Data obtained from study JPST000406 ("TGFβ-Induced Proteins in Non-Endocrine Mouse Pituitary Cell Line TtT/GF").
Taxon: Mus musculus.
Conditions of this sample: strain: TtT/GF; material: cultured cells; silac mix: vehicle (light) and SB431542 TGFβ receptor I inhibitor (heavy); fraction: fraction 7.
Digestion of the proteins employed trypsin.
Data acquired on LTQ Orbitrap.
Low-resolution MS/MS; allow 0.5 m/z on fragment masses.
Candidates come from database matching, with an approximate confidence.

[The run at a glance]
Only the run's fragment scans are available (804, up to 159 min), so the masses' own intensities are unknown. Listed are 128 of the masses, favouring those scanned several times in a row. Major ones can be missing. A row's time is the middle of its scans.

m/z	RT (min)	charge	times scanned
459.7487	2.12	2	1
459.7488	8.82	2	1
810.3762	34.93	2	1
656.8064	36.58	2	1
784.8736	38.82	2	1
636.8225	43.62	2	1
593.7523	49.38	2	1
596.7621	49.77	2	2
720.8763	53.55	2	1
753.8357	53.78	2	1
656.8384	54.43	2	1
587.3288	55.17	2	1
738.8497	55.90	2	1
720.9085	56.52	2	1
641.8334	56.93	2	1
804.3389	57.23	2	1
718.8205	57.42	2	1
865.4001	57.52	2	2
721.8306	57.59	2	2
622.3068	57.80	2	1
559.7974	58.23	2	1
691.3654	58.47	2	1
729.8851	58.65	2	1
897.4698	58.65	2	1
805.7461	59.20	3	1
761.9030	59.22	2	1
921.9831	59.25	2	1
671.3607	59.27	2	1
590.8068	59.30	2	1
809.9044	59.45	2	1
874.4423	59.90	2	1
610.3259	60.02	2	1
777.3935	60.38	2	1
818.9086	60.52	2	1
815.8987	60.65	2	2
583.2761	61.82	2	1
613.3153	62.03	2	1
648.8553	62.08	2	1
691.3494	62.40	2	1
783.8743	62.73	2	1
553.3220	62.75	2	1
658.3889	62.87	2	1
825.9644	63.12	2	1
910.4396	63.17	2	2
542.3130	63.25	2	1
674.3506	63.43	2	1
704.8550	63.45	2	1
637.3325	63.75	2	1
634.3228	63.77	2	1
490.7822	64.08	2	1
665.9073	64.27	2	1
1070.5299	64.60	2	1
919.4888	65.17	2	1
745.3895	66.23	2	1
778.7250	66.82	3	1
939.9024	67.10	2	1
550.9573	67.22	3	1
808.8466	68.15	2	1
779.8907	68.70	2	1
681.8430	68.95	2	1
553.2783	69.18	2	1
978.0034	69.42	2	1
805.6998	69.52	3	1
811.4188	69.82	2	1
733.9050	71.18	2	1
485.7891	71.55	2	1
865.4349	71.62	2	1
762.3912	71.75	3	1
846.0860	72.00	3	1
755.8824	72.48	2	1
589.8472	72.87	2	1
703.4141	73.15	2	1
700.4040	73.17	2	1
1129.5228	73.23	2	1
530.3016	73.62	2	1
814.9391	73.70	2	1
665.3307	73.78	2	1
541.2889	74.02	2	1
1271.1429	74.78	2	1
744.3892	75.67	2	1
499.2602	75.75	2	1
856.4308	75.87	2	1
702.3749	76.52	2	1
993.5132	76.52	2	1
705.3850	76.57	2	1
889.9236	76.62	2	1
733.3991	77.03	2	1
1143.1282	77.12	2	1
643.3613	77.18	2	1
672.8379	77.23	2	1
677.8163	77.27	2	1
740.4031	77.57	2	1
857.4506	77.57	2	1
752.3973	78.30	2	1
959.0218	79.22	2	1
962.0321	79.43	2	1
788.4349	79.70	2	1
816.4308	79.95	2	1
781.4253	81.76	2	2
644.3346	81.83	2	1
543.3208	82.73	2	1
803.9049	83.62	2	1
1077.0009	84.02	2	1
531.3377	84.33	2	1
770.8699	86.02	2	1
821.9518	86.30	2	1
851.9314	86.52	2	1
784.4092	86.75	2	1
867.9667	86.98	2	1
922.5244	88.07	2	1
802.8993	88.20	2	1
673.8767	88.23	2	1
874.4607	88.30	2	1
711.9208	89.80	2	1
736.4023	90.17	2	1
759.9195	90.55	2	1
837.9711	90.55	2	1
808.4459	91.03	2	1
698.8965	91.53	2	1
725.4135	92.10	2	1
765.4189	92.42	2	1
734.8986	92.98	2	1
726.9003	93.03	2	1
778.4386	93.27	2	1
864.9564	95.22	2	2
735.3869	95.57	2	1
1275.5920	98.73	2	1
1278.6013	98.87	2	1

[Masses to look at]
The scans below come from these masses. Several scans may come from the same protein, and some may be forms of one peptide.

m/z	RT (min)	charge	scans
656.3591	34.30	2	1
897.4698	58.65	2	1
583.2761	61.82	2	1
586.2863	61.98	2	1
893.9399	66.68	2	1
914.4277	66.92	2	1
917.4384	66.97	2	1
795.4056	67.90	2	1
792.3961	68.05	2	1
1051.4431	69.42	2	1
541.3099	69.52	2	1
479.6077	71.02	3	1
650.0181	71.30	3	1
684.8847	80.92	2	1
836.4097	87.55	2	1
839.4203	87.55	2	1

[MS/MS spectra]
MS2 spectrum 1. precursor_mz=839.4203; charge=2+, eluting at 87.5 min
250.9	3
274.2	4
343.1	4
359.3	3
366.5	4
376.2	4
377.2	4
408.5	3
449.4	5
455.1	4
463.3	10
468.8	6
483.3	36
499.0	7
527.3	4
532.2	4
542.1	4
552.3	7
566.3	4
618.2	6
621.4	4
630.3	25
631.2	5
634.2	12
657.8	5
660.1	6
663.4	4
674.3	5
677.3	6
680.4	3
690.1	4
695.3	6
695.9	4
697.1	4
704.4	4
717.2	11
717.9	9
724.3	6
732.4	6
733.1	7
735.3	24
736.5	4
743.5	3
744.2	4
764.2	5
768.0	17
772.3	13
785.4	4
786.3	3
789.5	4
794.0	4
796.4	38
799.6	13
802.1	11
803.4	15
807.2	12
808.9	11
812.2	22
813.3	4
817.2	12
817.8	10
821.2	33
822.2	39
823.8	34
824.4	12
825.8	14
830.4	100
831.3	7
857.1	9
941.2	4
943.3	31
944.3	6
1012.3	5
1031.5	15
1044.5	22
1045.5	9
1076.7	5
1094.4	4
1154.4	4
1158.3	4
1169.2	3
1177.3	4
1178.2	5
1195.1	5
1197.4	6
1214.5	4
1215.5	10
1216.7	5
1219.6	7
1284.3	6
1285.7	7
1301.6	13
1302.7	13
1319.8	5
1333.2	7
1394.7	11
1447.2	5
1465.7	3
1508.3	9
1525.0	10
Plausible peptides:
- DPYSGNTISLFQAMK[Label:13C(6)] (0.99)
Protein: Plectin (Plec, Q9QXS1)
Assigned peaks:
483.3: y4
630.3: y5
743.5: y6
943.3: y8
1044.5: y9
1215.5: y11
1465.7: y13
376.2: b3
463.3: b4
634.2: b6
735.3: b7
1394.7: b13
1285.7: y12-NH3
717.2: b7-H2O
1031.5: b10-NH3
631.2: y5+i
736.5: b7+i
944.3: y8+i
1045.5: y9+i

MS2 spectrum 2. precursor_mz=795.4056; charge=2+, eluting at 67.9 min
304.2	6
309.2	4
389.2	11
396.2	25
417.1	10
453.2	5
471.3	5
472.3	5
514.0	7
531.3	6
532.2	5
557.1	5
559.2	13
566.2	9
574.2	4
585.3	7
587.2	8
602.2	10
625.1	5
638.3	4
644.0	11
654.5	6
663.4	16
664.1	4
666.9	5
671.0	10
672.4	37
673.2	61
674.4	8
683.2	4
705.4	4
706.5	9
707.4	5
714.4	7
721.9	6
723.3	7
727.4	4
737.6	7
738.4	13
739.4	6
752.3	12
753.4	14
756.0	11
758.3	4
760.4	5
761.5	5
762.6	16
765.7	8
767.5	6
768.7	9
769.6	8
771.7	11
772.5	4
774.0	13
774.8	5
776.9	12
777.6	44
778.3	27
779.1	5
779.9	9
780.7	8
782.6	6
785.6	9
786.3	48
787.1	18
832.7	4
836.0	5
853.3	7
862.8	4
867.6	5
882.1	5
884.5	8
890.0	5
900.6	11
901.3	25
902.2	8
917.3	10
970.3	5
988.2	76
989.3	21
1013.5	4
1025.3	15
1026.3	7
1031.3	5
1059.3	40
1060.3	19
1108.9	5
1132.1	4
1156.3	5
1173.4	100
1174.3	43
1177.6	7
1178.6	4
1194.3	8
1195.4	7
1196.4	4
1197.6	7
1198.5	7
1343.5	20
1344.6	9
Plausible peptides:
- FVGINASDINYSAGR[Label:13C(6)] (0.99)
Protein: Prostaglandin reductase-3 (Ptgr3, Q8BGC4)
Assigned peaks:
309.2: y3
396.2: y4
559.2: y5
673.2: y6
901.3: y8
988.2: y9
1059.3: y10
1173.4: y11
587.2: y11²⁺
1343.5: y13
672.4: y13²⁺
417.1: b4
531.3: b5
602.2: b6
917.3: b9
1031.3: b10
1194.3: b11
970.3: y9-H2O
663.4: y13-H2O²⁺
585.3: b6-NH3
574.2: a6
674.4: y6+i
902.2: y8+i
989.3: y9+i
1060.3: y10+i
1174.3: y11+i
1195.4: b11+i
1344.6: y13+i

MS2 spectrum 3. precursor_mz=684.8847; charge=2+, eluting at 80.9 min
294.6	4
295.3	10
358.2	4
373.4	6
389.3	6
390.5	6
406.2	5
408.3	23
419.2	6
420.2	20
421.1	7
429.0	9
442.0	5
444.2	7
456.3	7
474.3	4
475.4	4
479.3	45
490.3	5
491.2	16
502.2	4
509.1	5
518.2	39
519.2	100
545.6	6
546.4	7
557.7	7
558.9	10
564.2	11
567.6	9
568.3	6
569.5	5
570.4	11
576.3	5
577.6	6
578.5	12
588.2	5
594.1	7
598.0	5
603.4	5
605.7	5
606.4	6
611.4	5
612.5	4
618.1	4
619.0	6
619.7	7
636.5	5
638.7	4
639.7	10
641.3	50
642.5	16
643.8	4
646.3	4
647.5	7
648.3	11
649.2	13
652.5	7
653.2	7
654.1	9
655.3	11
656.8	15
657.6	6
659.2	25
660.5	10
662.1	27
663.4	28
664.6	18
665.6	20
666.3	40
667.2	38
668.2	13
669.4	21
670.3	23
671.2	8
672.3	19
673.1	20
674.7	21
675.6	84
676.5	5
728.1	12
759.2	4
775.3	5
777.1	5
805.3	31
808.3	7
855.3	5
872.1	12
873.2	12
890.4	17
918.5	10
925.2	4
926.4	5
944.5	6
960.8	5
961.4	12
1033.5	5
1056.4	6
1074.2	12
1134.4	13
Plausible peptides:
- YATDLLNVALNR[Label:13C(6)] (0.99)
Protein: 3-keto-steroid reductase/17-beta-hydroxysteroid dehydrogenase 7 (Hsd17b7, O88736)
Assigned peaks:
295.3: y2
408.3: y3
479.3: y4
578.5: y5
805.3: y7
918.5: y8
1033.5: y9
1134.4: y10
564.2: b5
890.4: b8
961.4: b9
659.2: b6-H2O
944.5: b9-NH3
675.6: precursor-H2O²⁺

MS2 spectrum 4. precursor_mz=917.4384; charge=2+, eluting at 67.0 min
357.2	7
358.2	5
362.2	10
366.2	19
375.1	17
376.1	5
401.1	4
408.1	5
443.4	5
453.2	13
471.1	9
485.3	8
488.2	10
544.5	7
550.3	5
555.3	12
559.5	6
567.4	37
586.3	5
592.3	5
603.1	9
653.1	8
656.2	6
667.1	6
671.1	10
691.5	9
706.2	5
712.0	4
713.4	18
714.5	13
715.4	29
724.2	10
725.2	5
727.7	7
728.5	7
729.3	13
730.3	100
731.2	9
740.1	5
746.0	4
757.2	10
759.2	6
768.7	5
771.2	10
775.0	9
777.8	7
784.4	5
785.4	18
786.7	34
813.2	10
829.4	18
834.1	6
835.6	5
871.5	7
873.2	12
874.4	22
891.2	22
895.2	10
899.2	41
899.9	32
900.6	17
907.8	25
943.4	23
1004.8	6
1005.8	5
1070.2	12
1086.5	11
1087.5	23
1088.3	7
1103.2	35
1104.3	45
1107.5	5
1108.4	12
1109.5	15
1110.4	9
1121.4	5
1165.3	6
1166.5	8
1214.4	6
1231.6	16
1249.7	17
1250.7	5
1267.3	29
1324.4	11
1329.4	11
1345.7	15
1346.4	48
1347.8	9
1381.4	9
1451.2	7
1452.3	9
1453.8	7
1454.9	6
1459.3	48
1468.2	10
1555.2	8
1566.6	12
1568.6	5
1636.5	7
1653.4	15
Plausible peptides:
- NFILDQC[Carbamidomethyl]NVYNSGQR[Label:13C(6)] (0.99)
Protein: Heterogeneous nuclear ribonucleoprotein U-like protein 2 (Hnrnpul2, Q00PI9)
Assigned peaks:
366.2: y3
453.2: y4
567.4: y5
730.3: y6
829.4: y7
943.4: y8
1103.2: y9
1231.6: y10
1346.4: y11
1459.3: y12
786.7: y13²⁺
375.1: b3
488.2: b4
603.1: b5
891.2: b7
1104.3: b9
1267.3: b10
1381.4: b11
1653.4: b14
1214.4: y10-NH3
1329.4: y11-NH3
357.2: b3-H2O
471.1: b4-NH3
586.3: b5-NH3
873.2: b7-H2O
1636.5: b14-NH3
713.4: b6-H2O or y6-NH3
376.1: b3+i

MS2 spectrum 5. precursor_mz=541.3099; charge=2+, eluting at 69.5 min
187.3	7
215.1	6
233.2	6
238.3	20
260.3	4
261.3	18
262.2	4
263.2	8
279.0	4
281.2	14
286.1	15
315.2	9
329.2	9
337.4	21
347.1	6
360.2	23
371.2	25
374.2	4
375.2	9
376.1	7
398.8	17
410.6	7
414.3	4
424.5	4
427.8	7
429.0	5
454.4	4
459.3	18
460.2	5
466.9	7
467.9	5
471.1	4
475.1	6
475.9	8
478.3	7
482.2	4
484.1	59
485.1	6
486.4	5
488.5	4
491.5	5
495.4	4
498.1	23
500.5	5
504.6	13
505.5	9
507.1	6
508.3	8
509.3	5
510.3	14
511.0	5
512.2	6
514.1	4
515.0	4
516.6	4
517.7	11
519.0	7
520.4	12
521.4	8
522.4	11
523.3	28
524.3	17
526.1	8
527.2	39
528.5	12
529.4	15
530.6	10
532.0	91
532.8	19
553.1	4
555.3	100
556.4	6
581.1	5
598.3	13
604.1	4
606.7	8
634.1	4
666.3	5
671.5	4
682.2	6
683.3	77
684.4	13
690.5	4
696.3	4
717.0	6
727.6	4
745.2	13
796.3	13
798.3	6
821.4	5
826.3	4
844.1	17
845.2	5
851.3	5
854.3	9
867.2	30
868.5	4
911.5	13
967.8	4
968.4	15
Plausible peptides:
- IGDLQAFVGR[Label:13C(6)] (0.99)
Protein: Amino acid transporter heavy chain SLC3A2 (Slc3a2, P10852)
Assigned peaks:
238.3: y2
484.1: y4
555.3: y5
683.3: y6
796.3: y7
398.8: y7²⁺
911.5: y8
968.4: y9
286.1: b3
527.2: b5
598.3: b6
745.2: b7
666.3: y6-NH3
510.3: b5-NH3
371.2: a4
532.0: precursor-H2O²⁺
485.1: y4+i
556.4: y5+i
684.4: y6+i

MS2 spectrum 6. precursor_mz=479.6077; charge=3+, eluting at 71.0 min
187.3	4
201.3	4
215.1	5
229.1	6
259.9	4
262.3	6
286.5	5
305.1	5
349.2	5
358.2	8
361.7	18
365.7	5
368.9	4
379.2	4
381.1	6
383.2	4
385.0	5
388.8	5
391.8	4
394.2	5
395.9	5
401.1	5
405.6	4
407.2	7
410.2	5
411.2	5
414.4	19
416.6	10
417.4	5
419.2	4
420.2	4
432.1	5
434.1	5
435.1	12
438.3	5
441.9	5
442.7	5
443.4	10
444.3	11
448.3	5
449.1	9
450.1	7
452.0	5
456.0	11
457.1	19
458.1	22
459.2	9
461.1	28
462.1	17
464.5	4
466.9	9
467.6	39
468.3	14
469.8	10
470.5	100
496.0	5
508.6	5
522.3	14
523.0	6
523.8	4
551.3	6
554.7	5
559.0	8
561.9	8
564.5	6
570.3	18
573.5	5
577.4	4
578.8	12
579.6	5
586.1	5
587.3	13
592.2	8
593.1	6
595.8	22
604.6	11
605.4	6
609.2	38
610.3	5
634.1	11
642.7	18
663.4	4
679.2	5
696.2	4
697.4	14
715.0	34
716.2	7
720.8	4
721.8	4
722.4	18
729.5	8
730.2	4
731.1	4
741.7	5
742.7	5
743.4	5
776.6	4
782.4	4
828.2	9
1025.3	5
Plausible peptides:
- IDSLSAQLSQLQK[Label:13C(6)] (0.99)
Protein: Prelamin-A/C (Lmna, P48678)
Assigned peaks:
394.2: y3
522.3: y4
609.2: y5
722.4: y6
361.7: y6²⁺
461.1: y8²⁺
229.1: b2
587.3: b6
458.1: b9²⁺
578.8: b11²⁺
642.7: b12²⁺
592.2: y5-NH3
595.8: y11-H2O²⁺
411.2: b4-H2O
610.3: y5+i

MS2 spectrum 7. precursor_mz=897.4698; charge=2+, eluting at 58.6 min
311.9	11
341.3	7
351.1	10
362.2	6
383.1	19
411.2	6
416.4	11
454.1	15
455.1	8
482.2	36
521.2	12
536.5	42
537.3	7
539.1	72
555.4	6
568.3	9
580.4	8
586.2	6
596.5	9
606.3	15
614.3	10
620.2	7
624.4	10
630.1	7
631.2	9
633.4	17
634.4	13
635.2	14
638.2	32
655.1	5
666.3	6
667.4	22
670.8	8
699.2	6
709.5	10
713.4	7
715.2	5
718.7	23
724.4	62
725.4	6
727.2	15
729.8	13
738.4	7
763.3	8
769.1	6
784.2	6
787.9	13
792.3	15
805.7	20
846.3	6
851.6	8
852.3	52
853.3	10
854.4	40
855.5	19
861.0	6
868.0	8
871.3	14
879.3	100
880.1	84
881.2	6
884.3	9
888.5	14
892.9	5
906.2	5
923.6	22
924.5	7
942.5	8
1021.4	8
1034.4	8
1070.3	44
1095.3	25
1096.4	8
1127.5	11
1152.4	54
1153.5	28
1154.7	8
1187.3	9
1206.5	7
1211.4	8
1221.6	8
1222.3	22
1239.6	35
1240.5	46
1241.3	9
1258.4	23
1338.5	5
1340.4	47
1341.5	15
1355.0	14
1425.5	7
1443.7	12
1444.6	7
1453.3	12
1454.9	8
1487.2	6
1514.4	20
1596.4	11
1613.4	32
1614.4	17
Plausible peptides:
- AIGVLTSGGDAQGMNAAVR[Label:13C(6)] (0.99)
Protein: ATP-dependent 6-phosphofructokinase, liver type (Pfkl, P12382) (or a close relative)
Assigned peaks:
351.1: y3
667.4: y6
724.4: y7
852.3: y8
1095.3: y11
1152.4: y12
1239.6: y13
620.2: y13²⁺
1340.4: y14
670.8: y14²⁺
1453.3: y15
727.2: y15²⁺
454.1: b5
699.2: b8
871.3: b10
1070.3: b12
1127.5: b13
1258.4: b14
1443.7: b16
1514.4: b17
1613.4: b18
906.2: y9-NH3
1021.4: y10-NH3
1222.3: y13-NH3
624.4: b7-H2O
1240.5: b14-H2O
1425.5: b16-H2O
614.3: a7
888.5: precursor-H2O²⁺
725.4: y7+i
1096.4: y11+i
1153.5: y12+i
1241.3: b14-H2O+i
1341.5: y14+i
1444.6: b16+i
1614.4: b18+i

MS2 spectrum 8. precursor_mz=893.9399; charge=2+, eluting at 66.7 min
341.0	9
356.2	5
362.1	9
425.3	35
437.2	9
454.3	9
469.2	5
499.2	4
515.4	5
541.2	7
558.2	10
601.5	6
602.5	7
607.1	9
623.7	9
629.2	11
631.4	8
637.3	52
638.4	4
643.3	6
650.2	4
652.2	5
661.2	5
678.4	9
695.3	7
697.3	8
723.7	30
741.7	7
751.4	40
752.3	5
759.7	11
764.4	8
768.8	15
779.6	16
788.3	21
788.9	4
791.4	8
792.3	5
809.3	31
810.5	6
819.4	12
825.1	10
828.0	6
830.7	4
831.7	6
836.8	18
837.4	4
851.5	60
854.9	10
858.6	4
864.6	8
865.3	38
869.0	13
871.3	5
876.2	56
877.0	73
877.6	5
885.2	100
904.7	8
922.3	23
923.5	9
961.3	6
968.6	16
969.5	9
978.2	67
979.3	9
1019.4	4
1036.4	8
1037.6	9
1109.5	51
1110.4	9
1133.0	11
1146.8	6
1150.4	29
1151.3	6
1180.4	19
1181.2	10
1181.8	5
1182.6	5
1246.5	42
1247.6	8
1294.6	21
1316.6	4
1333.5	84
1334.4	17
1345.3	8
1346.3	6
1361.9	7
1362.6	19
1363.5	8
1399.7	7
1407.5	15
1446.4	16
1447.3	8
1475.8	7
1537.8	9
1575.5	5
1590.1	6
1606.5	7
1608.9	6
Plausible peptides:
- NPEISHMLNNPDIMR[Label:13C(6)] (0.99)
Protein: Ubiquilin-1 (Ubqln1, Q8R317)
Assigned peaks:
425.3: y3
637.3: y5
751.4: y6
865.3: y7
978.2: y8
1109.5: y9
1246.5: y10
623.7: y10²⁺
1333.5: y11
1446.4: y12
723.7: y12²⁺
788.3: y13²⁺
836.8: y14²⁺
341.0: b3
454.3: b4
541.2: b5
678.4: b6
809.3: b7
922.3: b8
1036.4: b9
1150.4: b10
1362.6: b12
1475.8: b13
1606.5: b14
1316.6: y11-NH3
437.2: b4-NH3
661.2: b6-NH3
1019.4: b9-NH3
650.2: a6
885.2: precursor-H2O²⁺
638.4: y5+i
752.3: y6+i
810.5: b7+i
923.5: b8+i
979.3: y8+i
1110.4: y9+i
1151.3: b10+i
1334.4: y11+i
1363.5: b12+i
1447.3: y12+i

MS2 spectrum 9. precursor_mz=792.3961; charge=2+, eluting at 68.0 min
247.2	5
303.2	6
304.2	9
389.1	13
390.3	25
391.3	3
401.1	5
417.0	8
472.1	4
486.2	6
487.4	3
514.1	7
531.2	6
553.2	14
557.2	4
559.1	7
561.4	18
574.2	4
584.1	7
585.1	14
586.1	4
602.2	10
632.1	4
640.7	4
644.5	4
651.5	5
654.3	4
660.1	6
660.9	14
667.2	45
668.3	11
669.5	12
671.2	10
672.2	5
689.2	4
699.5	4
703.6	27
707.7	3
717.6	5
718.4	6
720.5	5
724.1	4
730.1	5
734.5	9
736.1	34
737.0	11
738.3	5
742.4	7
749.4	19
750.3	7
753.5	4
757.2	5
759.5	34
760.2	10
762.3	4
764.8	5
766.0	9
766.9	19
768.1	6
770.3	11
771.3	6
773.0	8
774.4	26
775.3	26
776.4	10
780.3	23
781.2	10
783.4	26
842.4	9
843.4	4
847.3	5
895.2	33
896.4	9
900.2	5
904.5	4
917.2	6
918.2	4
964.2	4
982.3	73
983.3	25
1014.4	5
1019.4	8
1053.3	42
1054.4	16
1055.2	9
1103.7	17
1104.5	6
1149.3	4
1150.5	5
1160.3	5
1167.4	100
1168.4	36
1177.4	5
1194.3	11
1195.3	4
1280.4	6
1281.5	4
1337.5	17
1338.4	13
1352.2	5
Relative to scan 2, the neutral mass is about 6.02 Da lighter. Recurring here: that scan's b5 and b6. Moved by the same mass: scan 2's y5 to 553.2, y6 to 667.2, y8 to 895.2, y9 to 982.3, y10 to 1053.3.
Plausible peptides:
- FVGINASDINYSAGR (0.99)
Protein: Prostaglandin reductase-3 (Ptgr3, Q8BGC4)
Assigned peaks:
553.2: y5
667.2: y6
780.3: y7
895.2: y8
982.3: y9
1053.3: y10
1167.4: y11
640.7: y12²⁺
1337.5: y13
669.5: y13²⁺
247.2: b2
304.2: b3
531.2: b5
602.2: b6
689.2: b7
1281.5: b12
762.3: y7-H2O
1149.3: y11-H2O
1150.5: y11-NH3
514.1: b5-NH3
585.1: b6-NH3
671.2: b7-H2O
1014.4: b10-NH3
1177.4: b11-NH3
389.1: a4
574.2: a6
783.4: precursor-H2O²⁺
586.1: b6-NH3+i
668.3: y6+i
781.2: y7+i
896.4: y8+i
983.3: y9+i
1054.4: y10+i
1168.4: y11+i
1338.4: y13+i

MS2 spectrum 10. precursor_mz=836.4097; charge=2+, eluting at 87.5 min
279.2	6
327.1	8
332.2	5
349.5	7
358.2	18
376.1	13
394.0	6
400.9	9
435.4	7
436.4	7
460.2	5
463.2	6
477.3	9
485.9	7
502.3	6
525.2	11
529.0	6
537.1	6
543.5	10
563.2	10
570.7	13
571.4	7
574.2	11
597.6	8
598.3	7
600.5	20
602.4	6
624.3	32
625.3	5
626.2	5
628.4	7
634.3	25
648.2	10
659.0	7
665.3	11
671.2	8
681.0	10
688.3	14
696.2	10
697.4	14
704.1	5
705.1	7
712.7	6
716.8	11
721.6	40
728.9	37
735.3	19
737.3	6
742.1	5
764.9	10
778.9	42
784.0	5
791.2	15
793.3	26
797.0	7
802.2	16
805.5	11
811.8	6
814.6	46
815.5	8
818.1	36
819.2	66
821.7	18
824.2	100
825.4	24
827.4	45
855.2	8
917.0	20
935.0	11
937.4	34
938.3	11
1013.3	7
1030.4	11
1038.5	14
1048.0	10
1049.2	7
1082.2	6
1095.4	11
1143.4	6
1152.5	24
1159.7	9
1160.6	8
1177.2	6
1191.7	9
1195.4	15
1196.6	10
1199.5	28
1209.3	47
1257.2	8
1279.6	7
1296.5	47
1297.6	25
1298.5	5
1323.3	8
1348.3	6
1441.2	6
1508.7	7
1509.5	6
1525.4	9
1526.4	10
Relative to scan 1, this peptide measures about 6.02 Da lighter. Recurring here: that scan's b3, b4, b6 and b7. Moved by the same mass: scan 1's y4 to 477.3, y5 to 624.3, y6 to 737.3, y8 to 937.4, y9 to 1038.5.
Plausible peptides:
- DPYSGNTISLFQAMK (0.99)
Protein: Plectin (Plec, Q9QXS1)
Assigned peaks:
477.3: y4
624.3: y5
737.3: y6
824.2: y7
937.4: y8
1038.5: y9
1152.5: y10
1209.3: y11
1296.5: y12
778.9: y14²⁺
376.1: b3
463.2: b4
634.3: b6
735.3: b7
1195.4: b11
1323.3: b12
1525.4: b14
1030.4: b10-H2O
1508.7: b14-NH3
827.4: precursor-H2O²⁺
625.3: y5+i
825.4: y7+i
938.3: y8+i
1297.6: y12+i
1509.5: b14-NH3+i
1526.4: b14+i

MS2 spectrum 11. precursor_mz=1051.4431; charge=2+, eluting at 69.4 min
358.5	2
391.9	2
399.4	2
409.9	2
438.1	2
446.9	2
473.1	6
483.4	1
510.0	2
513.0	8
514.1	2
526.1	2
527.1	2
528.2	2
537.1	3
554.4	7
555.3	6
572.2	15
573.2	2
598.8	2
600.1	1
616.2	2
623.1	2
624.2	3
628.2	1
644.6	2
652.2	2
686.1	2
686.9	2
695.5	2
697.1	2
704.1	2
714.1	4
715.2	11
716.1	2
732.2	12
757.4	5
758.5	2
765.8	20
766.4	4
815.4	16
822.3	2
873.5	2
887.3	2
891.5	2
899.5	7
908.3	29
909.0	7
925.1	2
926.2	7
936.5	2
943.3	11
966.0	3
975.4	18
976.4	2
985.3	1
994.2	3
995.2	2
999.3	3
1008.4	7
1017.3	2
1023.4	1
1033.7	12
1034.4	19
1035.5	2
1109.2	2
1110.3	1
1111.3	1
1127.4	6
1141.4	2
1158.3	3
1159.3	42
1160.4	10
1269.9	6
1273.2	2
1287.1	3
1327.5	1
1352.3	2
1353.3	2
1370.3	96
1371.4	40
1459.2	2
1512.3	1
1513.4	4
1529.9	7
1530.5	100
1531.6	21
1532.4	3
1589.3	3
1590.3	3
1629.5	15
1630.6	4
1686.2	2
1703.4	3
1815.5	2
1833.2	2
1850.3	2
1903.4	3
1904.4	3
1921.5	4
Plausible peptides:
- NGDWVC[Carbamidomethyl]PNPSC[Carbamidomethyl]GNMNFAR[Label:13C(6)] (0.99)
Protein: TAF15 RNA polymerase II, TATA box binding protein (TBP)-associated factor (Taf15, Q8BQ46)
Assigned peaks:
513.0: y4
975.4: y8
1159.3: y10
1370.3: y12
1530.5: y13
765.8: y13²⁺
1629.5: y14
908.3: y15²⁺
966.0: y16²⁺
994.2: y17²⁺
473.1: b4
572.2: b5
732.2: b6
943.3: b8
1127.4: b10
1703.4: b15
1921.5: b17
1141.4: y10-H2O
1353.3: y12-NH3
1513.4: y13-NH3
714.1: b6-H2O
715.2: b6-NH3
926.2: b8-NH3
1109.2: b10-H2O
815.4: y7 or y14²⁺
514.1: y4+i
573.2: b5+i
716.1: b6-NH3+i
976.4: y8+i
1160.4: y10+i
1371.4: y12+i
1531.6: y13+i
1630.6: y14+i

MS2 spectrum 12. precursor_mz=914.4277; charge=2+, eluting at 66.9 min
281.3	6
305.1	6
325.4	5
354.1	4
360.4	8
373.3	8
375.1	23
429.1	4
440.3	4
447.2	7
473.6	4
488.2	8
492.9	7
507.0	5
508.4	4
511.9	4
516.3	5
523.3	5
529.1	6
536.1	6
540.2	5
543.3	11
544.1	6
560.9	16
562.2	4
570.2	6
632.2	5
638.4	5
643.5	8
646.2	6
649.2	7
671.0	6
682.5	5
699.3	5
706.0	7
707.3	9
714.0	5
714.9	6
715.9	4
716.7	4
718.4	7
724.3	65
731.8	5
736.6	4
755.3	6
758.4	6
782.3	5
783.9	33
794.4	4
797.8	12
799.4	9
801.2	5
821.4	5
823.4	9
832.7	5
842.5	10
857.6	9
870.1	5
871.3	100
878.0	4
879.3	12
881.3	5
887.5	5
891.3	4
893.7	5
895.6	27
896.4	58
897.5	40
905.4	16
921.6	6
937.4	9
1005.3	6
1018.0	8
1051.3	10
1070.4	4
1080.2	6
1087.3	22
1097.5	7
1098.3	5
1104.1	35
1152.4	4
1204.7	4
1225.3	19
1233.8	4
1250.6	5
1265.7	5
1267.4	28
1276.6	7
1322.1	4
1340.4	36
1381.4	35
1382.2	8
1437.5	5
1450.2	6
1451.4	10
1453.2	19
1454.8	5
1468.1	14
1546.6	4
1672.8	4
Relative to scan 4, this peptide measures about 6.02 Da lighter. Recurring here: that scan's b3, b4, b7, b9, b10 and b11. Moved by the same mass: that scan's y4 to 447.2, y5 to 560.9, y6 to 724.3, y7 to 823.4, y8 to 937.4.
Plausible peptides:
- NFILDQC[Carbamidomethyl]NVYNSGQR (0.99)
Protein: Heterogeneous nuclear ribonucleoprotein U-like protein 2 (Hnrnpul2, Q00PI9)
Assigned peaks:
447.2: y4
560.9: y5
724.3: y6
823.4: y7
937.4: y8
1225.3: y10
1340.4: y11
1453.2: y12
783.9: y13²⁺
857.6: y14²⁺
375.1: b3
488.2: b4
891.3: b7
1005.3: b8
1104.1: b9
1267.4: b10
1381.4: b11
429.1: y4-H2O
1080.2: y9-NH3
1087.3: b9-NH3
1451.4: b12-NH3
905.4: precursor-H2O²⁺
1382.2: b11+i

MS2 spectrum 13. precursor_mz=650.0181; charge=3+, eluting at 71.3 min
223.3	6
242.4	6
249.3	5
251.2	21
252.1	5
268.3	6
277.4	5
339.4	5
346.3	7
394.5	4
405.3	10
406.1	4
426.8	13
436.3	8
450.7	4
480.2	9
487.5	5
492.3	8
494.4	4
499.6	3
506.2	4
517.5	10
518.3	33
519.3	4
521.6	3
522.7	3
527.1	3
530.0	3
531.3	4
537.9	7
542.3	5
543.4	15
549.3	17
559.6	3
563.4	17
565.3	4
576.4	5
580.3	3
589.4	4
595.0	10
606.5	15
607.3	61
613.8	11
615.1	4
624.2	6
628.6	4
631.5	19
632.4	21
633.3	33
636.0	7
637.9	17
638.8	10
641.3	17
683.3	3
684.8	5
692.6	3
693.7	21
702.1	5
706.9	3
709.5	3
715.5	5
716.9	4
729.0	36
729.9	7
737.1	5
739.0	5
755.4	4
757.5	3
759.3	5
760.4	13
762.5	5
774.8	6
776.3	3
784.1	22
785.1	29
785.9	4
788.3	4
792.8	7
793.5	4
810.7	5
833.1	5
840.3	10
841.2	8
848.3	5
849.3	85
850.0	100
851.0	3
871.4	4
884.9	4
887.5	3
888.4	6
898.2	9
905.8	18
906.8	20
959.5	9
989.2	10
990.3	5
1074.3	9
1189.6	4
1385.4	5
Plausible peptides:
- HLLQAPVDDAQEILHSR[Label:13C(6)] (0.99)
Protein: Protein transport protein Sec23A (Sec23a, Q01405)
Assigned peaks:
268.3: y2
405.3: y3
518.3: y4
631.5: y5
760.4: y6
959.5: y8
480.2: y8²⁺
537.9: y9²⁺
1189.6: y10
693.7: y12²⁺
729.0: y13²⁺
849.3: y15²⁺
251.2: b2
492.3: b4
563.4: b5
595.0: b11²⁺
784.1: y14-H2O²⁺
632.4: a6
519.3: y4+i

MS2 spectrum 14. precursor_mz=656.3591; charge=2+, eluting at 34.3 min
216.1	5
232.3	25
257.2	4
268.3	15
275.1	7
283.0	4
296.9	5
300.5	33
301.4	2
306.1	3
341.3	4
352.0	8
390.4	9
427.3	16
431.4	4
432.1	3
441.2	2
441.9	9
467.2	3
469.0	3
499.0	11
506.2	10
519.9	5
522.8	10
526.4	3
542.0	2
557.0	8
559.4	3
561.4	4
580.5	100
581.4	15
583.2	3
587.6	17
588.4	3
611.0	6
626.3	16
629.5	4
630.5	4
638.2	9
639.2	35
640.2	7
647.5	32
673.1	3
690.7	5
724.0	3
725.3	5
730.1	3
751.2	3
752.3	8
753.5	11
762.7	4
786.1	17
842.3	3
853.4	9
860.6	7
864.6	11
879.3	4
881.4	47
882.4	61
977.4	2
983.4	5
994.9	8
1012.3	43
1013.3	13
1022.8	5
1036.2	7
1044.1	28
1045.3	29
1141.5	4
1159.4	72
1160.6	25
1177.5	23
Plausible peptides:
- HR[Label:13C(6)]PELIEYDK[Label:13C(6)] (0.99)
Protein: Alpha-actinin-4 (Actn4, P57780)
Assigned peaks:
268.3: y2
673.1: y5
786.1: y6
1012.3: y8
587.6: y9²⁺
639.2: b5
752.3: b6
881.4: b7
522.8: b8²⁺
1159.4: b9
580.5: b9²⁺
542.0: y4-H2O
283.0: b2-NH3
1141.5: b9-H2O
647.5: precursor-H2O²⁺
640.2: b5+i
1013.3: y8+i

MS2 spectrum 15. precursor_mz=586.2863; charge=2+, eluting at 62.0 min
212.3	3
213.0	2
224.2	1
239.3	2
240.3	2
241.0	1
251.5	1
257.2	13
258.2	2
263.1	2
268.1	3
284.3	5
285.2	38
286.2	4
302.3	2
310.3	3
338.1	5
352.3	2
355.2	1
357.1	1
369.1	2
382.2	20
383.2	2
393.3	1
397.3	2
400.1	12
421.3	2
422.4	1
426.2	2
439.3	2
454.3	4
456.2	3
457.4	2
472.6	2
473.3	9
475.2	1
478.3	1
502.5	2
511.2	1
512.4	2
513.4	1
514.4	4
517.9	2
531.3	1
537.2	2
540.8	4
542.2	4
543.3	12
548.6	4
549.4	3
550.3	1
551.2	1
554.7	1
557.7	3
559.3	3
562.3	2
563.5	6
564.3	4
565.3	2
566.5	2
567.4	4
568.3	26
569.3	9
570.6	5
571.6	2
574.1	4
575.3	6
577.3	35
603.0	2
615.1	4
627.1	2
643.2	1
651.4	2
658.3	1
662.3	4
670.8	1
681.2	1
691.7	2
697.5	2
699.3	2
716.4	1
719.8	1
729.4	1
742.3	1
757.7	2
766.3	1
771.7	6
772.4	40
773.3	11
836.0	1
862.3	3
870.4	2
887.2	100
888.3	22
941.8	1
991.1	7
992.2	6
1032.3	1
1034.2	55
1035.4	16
Plausible peptides:
- HFDWLYER[Label:13C(6)] (0.99)
Protein: Sorting nexin-9 (Snx9, Q91VH2)
Assigned peaks:
310.3: y2
473.3: y3
772.4: y5
887.2: y6
1034.2: y7
285.2: b2
400.1: b3
699.3: b5
862.3: b6
456.2: y3-NH3
870.4: y6-NH3
382.2: b3-H2O
257.2: a2
568.3: b4-H2O or y4-H2O
577.3: precursor-H2O²⁺
383.2: b3-H2O+i
773.3: y5+i
888.3: y6+i
1035.4: y7+i

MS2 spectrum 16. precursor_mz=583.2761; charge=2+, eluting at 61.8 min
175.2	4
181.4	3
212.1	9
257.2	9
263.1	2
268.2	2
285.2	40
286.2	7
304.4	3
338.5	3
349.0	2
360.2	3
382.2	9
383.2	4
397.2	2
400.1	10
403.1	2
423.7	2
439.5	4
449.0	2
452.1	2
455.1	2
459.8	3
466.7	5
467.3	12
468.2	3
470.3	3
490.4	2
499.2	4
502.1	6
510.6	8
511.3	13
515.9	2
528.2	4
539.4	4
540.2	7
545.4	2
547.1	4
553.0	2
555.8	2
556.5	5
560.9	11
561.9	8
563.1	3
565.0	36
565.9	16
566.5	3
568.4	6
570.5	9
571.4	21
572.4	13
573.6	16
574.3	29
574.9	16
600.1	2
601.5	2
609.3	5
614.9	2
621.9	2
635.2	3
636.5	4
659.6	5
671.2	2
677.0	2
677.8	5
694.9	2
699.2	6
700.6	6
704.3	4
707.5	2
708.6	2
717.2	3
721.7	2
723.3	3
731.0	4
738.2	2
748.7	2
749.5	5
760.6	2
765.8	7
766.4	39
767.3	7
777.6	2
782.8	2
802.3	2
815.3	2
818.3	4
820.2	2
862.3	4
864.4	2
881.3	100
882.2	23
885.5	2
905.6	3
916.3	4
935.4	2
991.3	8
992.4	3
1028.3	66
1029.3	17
Compared with scan 15, the neutral mass is about 6.02 Da lighter. Recurring here: scan 15's b2, b3, b5 and b6. Moved by the same mass: scan 15's y3 to 467.3, y5 to 766.4, y6 to 881.3, y7 to 1028.3.
Plausible peptides:
- HFDWLYER (0.98)
Protein: Sorting nexin-9 (Snx9, Q91VH2)
Assigned peaks:
175.2: y1
467.3: y3
766.4: y5
881.3: y6
1028.3: y7
285.2: b2
400.1: b3
699.2: b5
862.3: b6
991.3: b7
382.2: b3-H2O
257.2: a2
574.3: precursor-H2O²⁺
468.2: y3+i
767.3: y5+i
882.2: y6+i
992.4: b7+i
1029.3: y7+i

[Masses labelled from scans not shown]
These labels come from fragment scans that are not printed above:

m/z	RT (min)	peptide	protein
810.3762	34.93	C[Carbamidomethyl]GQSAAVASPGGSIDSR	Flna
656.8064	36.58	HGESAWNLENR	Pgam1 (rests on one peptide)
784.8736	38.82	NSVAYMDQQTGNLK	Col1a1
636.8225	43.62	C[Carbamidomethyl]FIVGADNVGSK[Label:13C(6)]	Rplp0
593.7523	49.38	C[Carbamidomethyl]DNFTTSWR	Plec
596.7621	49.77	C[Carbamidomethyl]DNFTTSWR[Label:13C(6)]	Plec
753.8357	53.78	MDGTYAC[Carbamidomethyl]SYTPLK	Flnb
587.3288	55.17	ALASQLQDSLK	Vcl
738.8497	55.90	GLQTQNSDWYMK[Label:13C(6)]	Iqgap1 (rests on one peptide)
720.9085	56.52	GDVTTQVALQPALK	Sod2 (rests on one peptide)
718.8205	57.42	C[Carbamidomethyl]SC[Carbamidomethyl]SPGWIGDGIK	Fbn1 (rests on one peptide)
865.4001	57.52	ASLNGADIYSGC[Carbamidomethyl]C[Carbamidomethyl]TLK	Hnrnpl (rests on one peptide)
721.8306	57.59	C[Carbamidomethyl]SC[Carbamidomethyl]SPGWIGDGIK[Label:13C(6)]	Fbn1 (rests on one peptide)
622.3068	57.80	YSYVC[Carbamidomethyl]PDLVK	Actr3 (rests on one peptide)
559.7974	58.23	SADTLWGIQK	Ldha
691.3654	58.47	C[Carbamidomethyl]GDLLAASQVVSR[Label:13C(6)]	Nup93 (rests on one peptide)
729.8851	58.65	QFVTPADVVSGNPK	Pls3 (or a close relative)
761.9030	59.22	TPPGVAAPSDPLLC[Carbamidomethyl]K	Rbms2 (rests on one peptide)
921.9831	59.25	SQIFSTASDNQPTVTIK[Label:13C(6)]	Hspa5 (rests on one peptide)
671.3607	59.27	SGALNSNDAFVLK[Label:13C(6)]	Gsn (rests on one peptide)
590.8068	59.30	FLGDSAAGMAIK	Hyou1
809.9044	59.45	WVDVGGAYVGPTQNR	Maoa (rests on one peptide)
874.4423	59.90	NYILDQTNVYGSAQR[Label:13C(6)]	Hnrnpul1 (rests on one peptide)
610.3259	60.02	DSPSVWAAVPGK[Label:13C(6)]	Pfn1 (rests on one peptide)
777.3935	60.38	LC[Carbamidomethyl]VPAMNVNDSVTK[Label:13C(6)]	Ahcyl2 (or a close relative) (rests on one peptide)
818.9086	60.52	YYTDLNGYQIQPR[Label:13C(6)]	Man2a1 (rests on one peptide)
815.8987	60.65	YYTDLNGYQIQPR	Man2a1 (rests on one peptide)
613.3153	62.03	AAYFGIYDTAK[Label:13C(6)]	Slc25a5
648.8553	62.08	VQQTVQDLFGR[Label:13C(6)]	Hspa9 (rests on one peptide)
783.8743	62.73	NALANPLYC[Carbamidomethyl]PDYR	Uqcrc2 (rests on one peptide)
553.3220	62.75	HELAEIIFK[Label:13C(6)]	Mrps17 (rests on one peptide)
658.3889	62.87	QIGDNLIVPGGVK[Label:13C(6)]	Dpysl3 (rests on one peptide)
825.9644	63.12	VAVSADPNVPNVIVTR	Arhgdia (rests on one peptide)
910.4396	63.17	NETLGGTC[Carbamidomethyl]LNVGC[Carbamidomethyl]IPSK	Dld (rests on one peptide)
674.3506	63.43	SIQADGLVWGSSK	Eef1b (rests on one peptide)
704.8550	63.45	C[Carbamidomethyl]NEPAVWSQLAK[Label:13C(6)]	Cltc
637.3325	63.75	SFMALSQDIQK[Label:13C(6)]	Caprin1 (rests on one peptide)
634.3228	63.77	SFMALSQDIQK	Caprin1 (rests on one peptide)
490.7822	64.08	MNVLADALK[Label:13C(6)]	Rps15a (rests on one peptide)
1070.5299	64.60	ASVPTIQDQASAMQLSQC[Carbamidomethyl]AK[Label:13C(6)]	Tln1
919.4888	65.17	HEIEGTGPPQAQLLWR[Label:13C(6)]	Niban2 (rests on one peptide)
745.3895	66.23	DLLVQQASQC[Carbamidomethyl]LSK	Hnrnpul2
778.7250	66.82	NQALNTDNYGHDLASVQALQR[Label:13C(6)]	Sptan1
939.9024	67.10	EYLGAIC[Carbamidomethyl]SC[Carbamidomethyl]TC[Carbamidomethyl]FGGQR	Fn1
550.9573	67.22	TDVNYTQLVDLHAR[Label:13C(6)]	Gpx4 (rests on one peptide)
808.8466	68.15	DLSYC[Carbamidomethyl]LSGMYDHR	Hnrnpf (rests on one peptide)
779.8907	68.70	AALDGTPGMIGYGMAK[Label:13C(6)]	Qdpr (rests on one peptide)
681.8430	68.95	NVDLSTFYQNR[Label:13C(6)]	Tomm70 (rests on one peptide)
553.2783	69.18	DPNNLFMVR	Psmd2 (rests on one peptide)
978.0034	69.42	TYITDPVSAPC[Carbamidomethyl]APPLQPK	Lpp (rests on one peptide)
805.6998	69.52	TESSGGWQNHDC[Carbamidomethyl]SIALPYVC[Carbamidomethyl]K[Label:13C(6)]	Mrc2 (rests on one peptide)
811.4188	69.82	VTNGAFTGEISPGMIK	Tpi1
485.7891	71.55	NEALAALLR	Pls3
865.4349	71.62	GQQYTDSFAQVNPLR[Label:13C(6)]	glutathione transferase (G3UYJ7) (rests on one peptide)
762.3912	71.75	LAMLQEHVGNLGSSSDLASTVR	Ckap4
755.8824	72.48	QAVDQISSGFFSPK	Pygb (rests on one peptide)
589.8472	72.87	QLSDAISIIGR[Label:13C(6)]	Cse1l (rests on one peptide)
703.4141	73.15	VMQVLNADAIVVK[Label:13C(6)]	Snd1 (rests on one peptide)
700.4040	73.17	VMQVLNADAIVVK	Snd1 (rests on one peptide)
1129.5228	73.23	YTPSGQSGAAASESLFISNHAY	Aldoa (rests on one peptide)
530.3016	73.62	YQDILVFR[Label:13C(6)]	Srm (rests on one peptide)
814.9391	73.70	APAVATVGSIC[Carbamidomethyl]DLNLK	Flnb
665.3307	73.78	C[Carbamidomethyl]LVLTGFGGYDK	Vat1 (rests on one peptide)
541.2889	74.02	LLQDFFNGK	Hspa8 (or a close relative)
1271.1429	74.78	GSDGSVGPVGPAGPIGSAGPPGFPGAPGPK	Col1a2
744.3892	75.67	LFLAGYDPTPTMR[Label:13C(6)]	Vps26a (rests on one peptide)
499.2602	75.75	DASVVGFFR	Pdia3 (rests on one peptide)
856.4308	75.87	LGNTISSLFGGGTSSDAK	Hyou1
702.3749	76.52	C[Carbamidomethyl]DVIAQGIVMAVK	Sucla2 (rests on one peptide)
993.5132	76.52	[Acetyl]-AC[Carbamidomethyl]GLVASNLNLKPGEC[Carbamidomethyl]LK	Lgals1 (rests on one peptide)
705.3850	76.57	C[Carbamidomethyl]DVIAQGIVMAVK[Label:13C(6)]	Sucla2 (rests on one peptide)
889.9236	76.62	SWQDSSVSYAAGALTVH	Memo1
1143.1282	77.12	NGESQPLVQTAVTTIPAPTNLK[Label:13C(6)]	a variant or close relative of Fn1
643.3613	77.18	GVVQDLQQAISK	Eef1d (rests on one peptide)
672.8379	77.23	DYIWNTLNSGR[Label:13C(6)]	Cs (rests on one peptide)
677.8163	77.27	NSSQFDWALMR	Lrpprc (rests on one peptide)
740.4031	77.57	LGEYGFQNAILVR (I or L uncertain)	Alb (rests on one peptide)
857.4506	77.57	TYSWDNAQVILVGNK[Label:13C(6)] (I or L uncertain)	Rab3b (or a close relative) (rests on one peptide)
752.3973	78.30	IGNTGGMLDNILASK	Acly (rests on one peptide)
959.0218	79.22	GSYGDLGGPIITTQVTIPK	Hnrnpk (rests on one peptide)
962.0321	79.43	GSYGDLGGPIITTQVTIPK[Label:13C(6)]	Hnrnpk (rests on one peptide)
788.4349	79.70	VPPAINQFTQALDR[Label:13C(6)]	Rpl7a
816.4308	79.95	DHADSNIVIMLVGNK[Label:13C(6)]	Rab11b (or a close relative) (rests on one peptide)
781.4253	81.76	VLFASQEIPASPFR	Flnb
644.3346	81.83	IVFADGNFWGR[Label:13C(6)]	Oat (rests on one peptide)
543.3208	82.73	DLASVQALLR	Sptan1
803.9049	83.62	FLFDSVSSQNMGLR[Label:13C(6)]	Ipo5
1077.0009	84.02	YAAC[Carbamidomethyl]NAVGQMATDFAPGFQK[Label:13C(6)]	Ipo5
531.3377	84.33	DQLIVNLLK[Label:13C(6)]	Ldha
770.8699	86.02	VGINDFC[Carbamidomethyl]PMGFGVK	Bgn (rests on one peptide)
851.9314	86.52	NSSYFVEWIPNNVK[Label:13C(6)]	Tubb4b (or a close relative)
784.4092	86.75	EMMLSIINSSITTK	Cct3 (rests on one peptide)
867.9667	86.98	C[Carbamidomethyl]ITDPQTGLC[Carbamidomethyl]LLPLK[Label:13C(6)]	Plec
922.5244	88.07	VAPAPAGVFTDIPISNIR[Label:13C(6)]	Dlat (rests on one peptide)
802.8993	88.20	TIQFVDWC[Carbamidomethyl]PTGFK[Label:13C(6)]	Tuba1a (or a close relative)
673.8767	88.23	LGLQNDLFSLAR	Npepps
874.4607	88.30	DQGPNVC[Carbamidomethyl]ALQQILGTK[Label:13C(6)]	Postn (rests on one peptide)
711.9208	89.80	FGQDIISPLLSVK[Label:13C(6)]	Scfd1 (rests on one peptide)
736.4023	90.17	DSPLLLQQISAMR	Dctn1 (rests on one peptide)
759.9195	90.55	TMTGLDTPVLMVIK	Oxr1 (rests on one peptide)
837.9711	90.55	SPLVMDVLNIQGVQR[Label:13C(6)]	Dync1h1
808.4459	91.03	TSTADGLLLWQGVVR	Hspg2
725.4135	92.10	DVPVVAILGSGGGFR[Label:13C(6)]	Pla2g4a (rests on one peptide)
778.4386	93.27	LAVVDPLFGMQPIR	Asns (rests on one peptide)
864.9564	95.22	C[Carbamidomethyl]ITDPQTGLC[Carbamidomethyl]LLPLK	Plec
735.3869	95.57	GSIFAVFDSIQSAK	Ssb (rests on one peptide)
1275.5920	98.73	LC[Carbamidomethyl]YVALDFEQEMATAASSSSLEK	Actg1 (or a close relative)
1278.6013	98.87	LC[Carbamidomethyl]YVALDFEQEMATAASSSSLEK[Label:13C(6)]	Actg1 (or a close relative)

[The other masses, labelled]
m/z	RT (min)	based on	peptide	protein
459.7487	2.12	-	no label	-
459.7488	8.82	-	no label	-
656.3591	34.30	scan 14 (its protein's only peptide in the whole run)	HR[Label:13C(6)]PELIEYDK[Label:13C(6)]	Actn4 (rests on one peptide)
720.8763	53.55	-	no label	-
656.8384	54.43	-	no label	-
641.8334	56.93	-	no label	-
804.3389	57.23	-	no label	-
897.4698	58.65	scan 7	AIGVLTSGGDAQGMNAAVR[Label:13C(6)]	Pfkl (or a close relative)
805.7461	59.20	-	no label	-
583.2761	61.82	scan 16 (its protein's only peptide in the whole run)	HFDWLYER	Snx9 (rests on one peptide)
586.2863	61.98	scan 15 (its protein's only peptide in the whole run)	HFDWLYER[Label:13C(6)]	Snx9 (rests on one peptide)
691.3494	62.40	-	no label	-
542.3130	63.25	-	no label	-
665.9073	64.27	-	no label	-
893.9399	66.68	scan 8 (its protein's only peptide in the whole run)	NPEISHMLNNPDIMR[Label:13C(6)]	Ubqln1 (rests on one peptide)
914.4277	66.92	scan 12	NFILDQC[Carbamidomethyl]NVYNSGQR	Hnrnpul2
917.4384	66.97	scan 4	NFILDQC[Carbamidomethyl]NVYNSGQR[Label:13C(6)]	Hnrnpul2
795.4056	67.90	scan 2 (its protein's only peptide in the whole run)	FVGINASDINYSAGR[Label:13C(6)]	Ptgr3 (rests on one peptide)
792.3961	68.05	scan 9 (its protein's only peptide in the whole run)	FVGINASDINYSAGR	Ptgr3 (rests on one peptide)
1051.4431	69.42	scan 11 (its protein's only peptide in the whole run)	NGDWVC[Carbamidomethyl]PNPSC[Carbamidomethyl]GNMNFAR[Label:13C(6)]	Taf15 (rests on one peptide)
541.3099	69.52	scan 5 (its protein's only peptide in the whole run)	IGDLQAFVGR[Label:13C(6)]	Slc3a2 (rests on one peptide)
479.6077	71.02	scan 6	IDSLSAQLSQLQK[Label:13C(6)]	Lmna
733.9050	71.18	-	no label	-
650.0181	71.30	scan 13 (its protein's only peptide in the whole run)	HLLQAPVDDAQEILHSR[Label:13C(6)]	Sec23a (rests on one peptide)
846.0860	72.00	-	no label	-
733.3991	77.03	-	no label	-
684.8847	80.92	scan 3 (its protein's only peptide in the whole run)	YATDLLNVALNR[Label:13C(6)]	Hsd17b7 (rests on one peptide)
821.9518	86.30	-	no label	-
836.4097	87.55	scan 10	DPYSGNTISLFQAMK	Plec
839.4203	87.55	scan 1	DPYSGNTISLFQAMK[Label:13C(6)]	Plec
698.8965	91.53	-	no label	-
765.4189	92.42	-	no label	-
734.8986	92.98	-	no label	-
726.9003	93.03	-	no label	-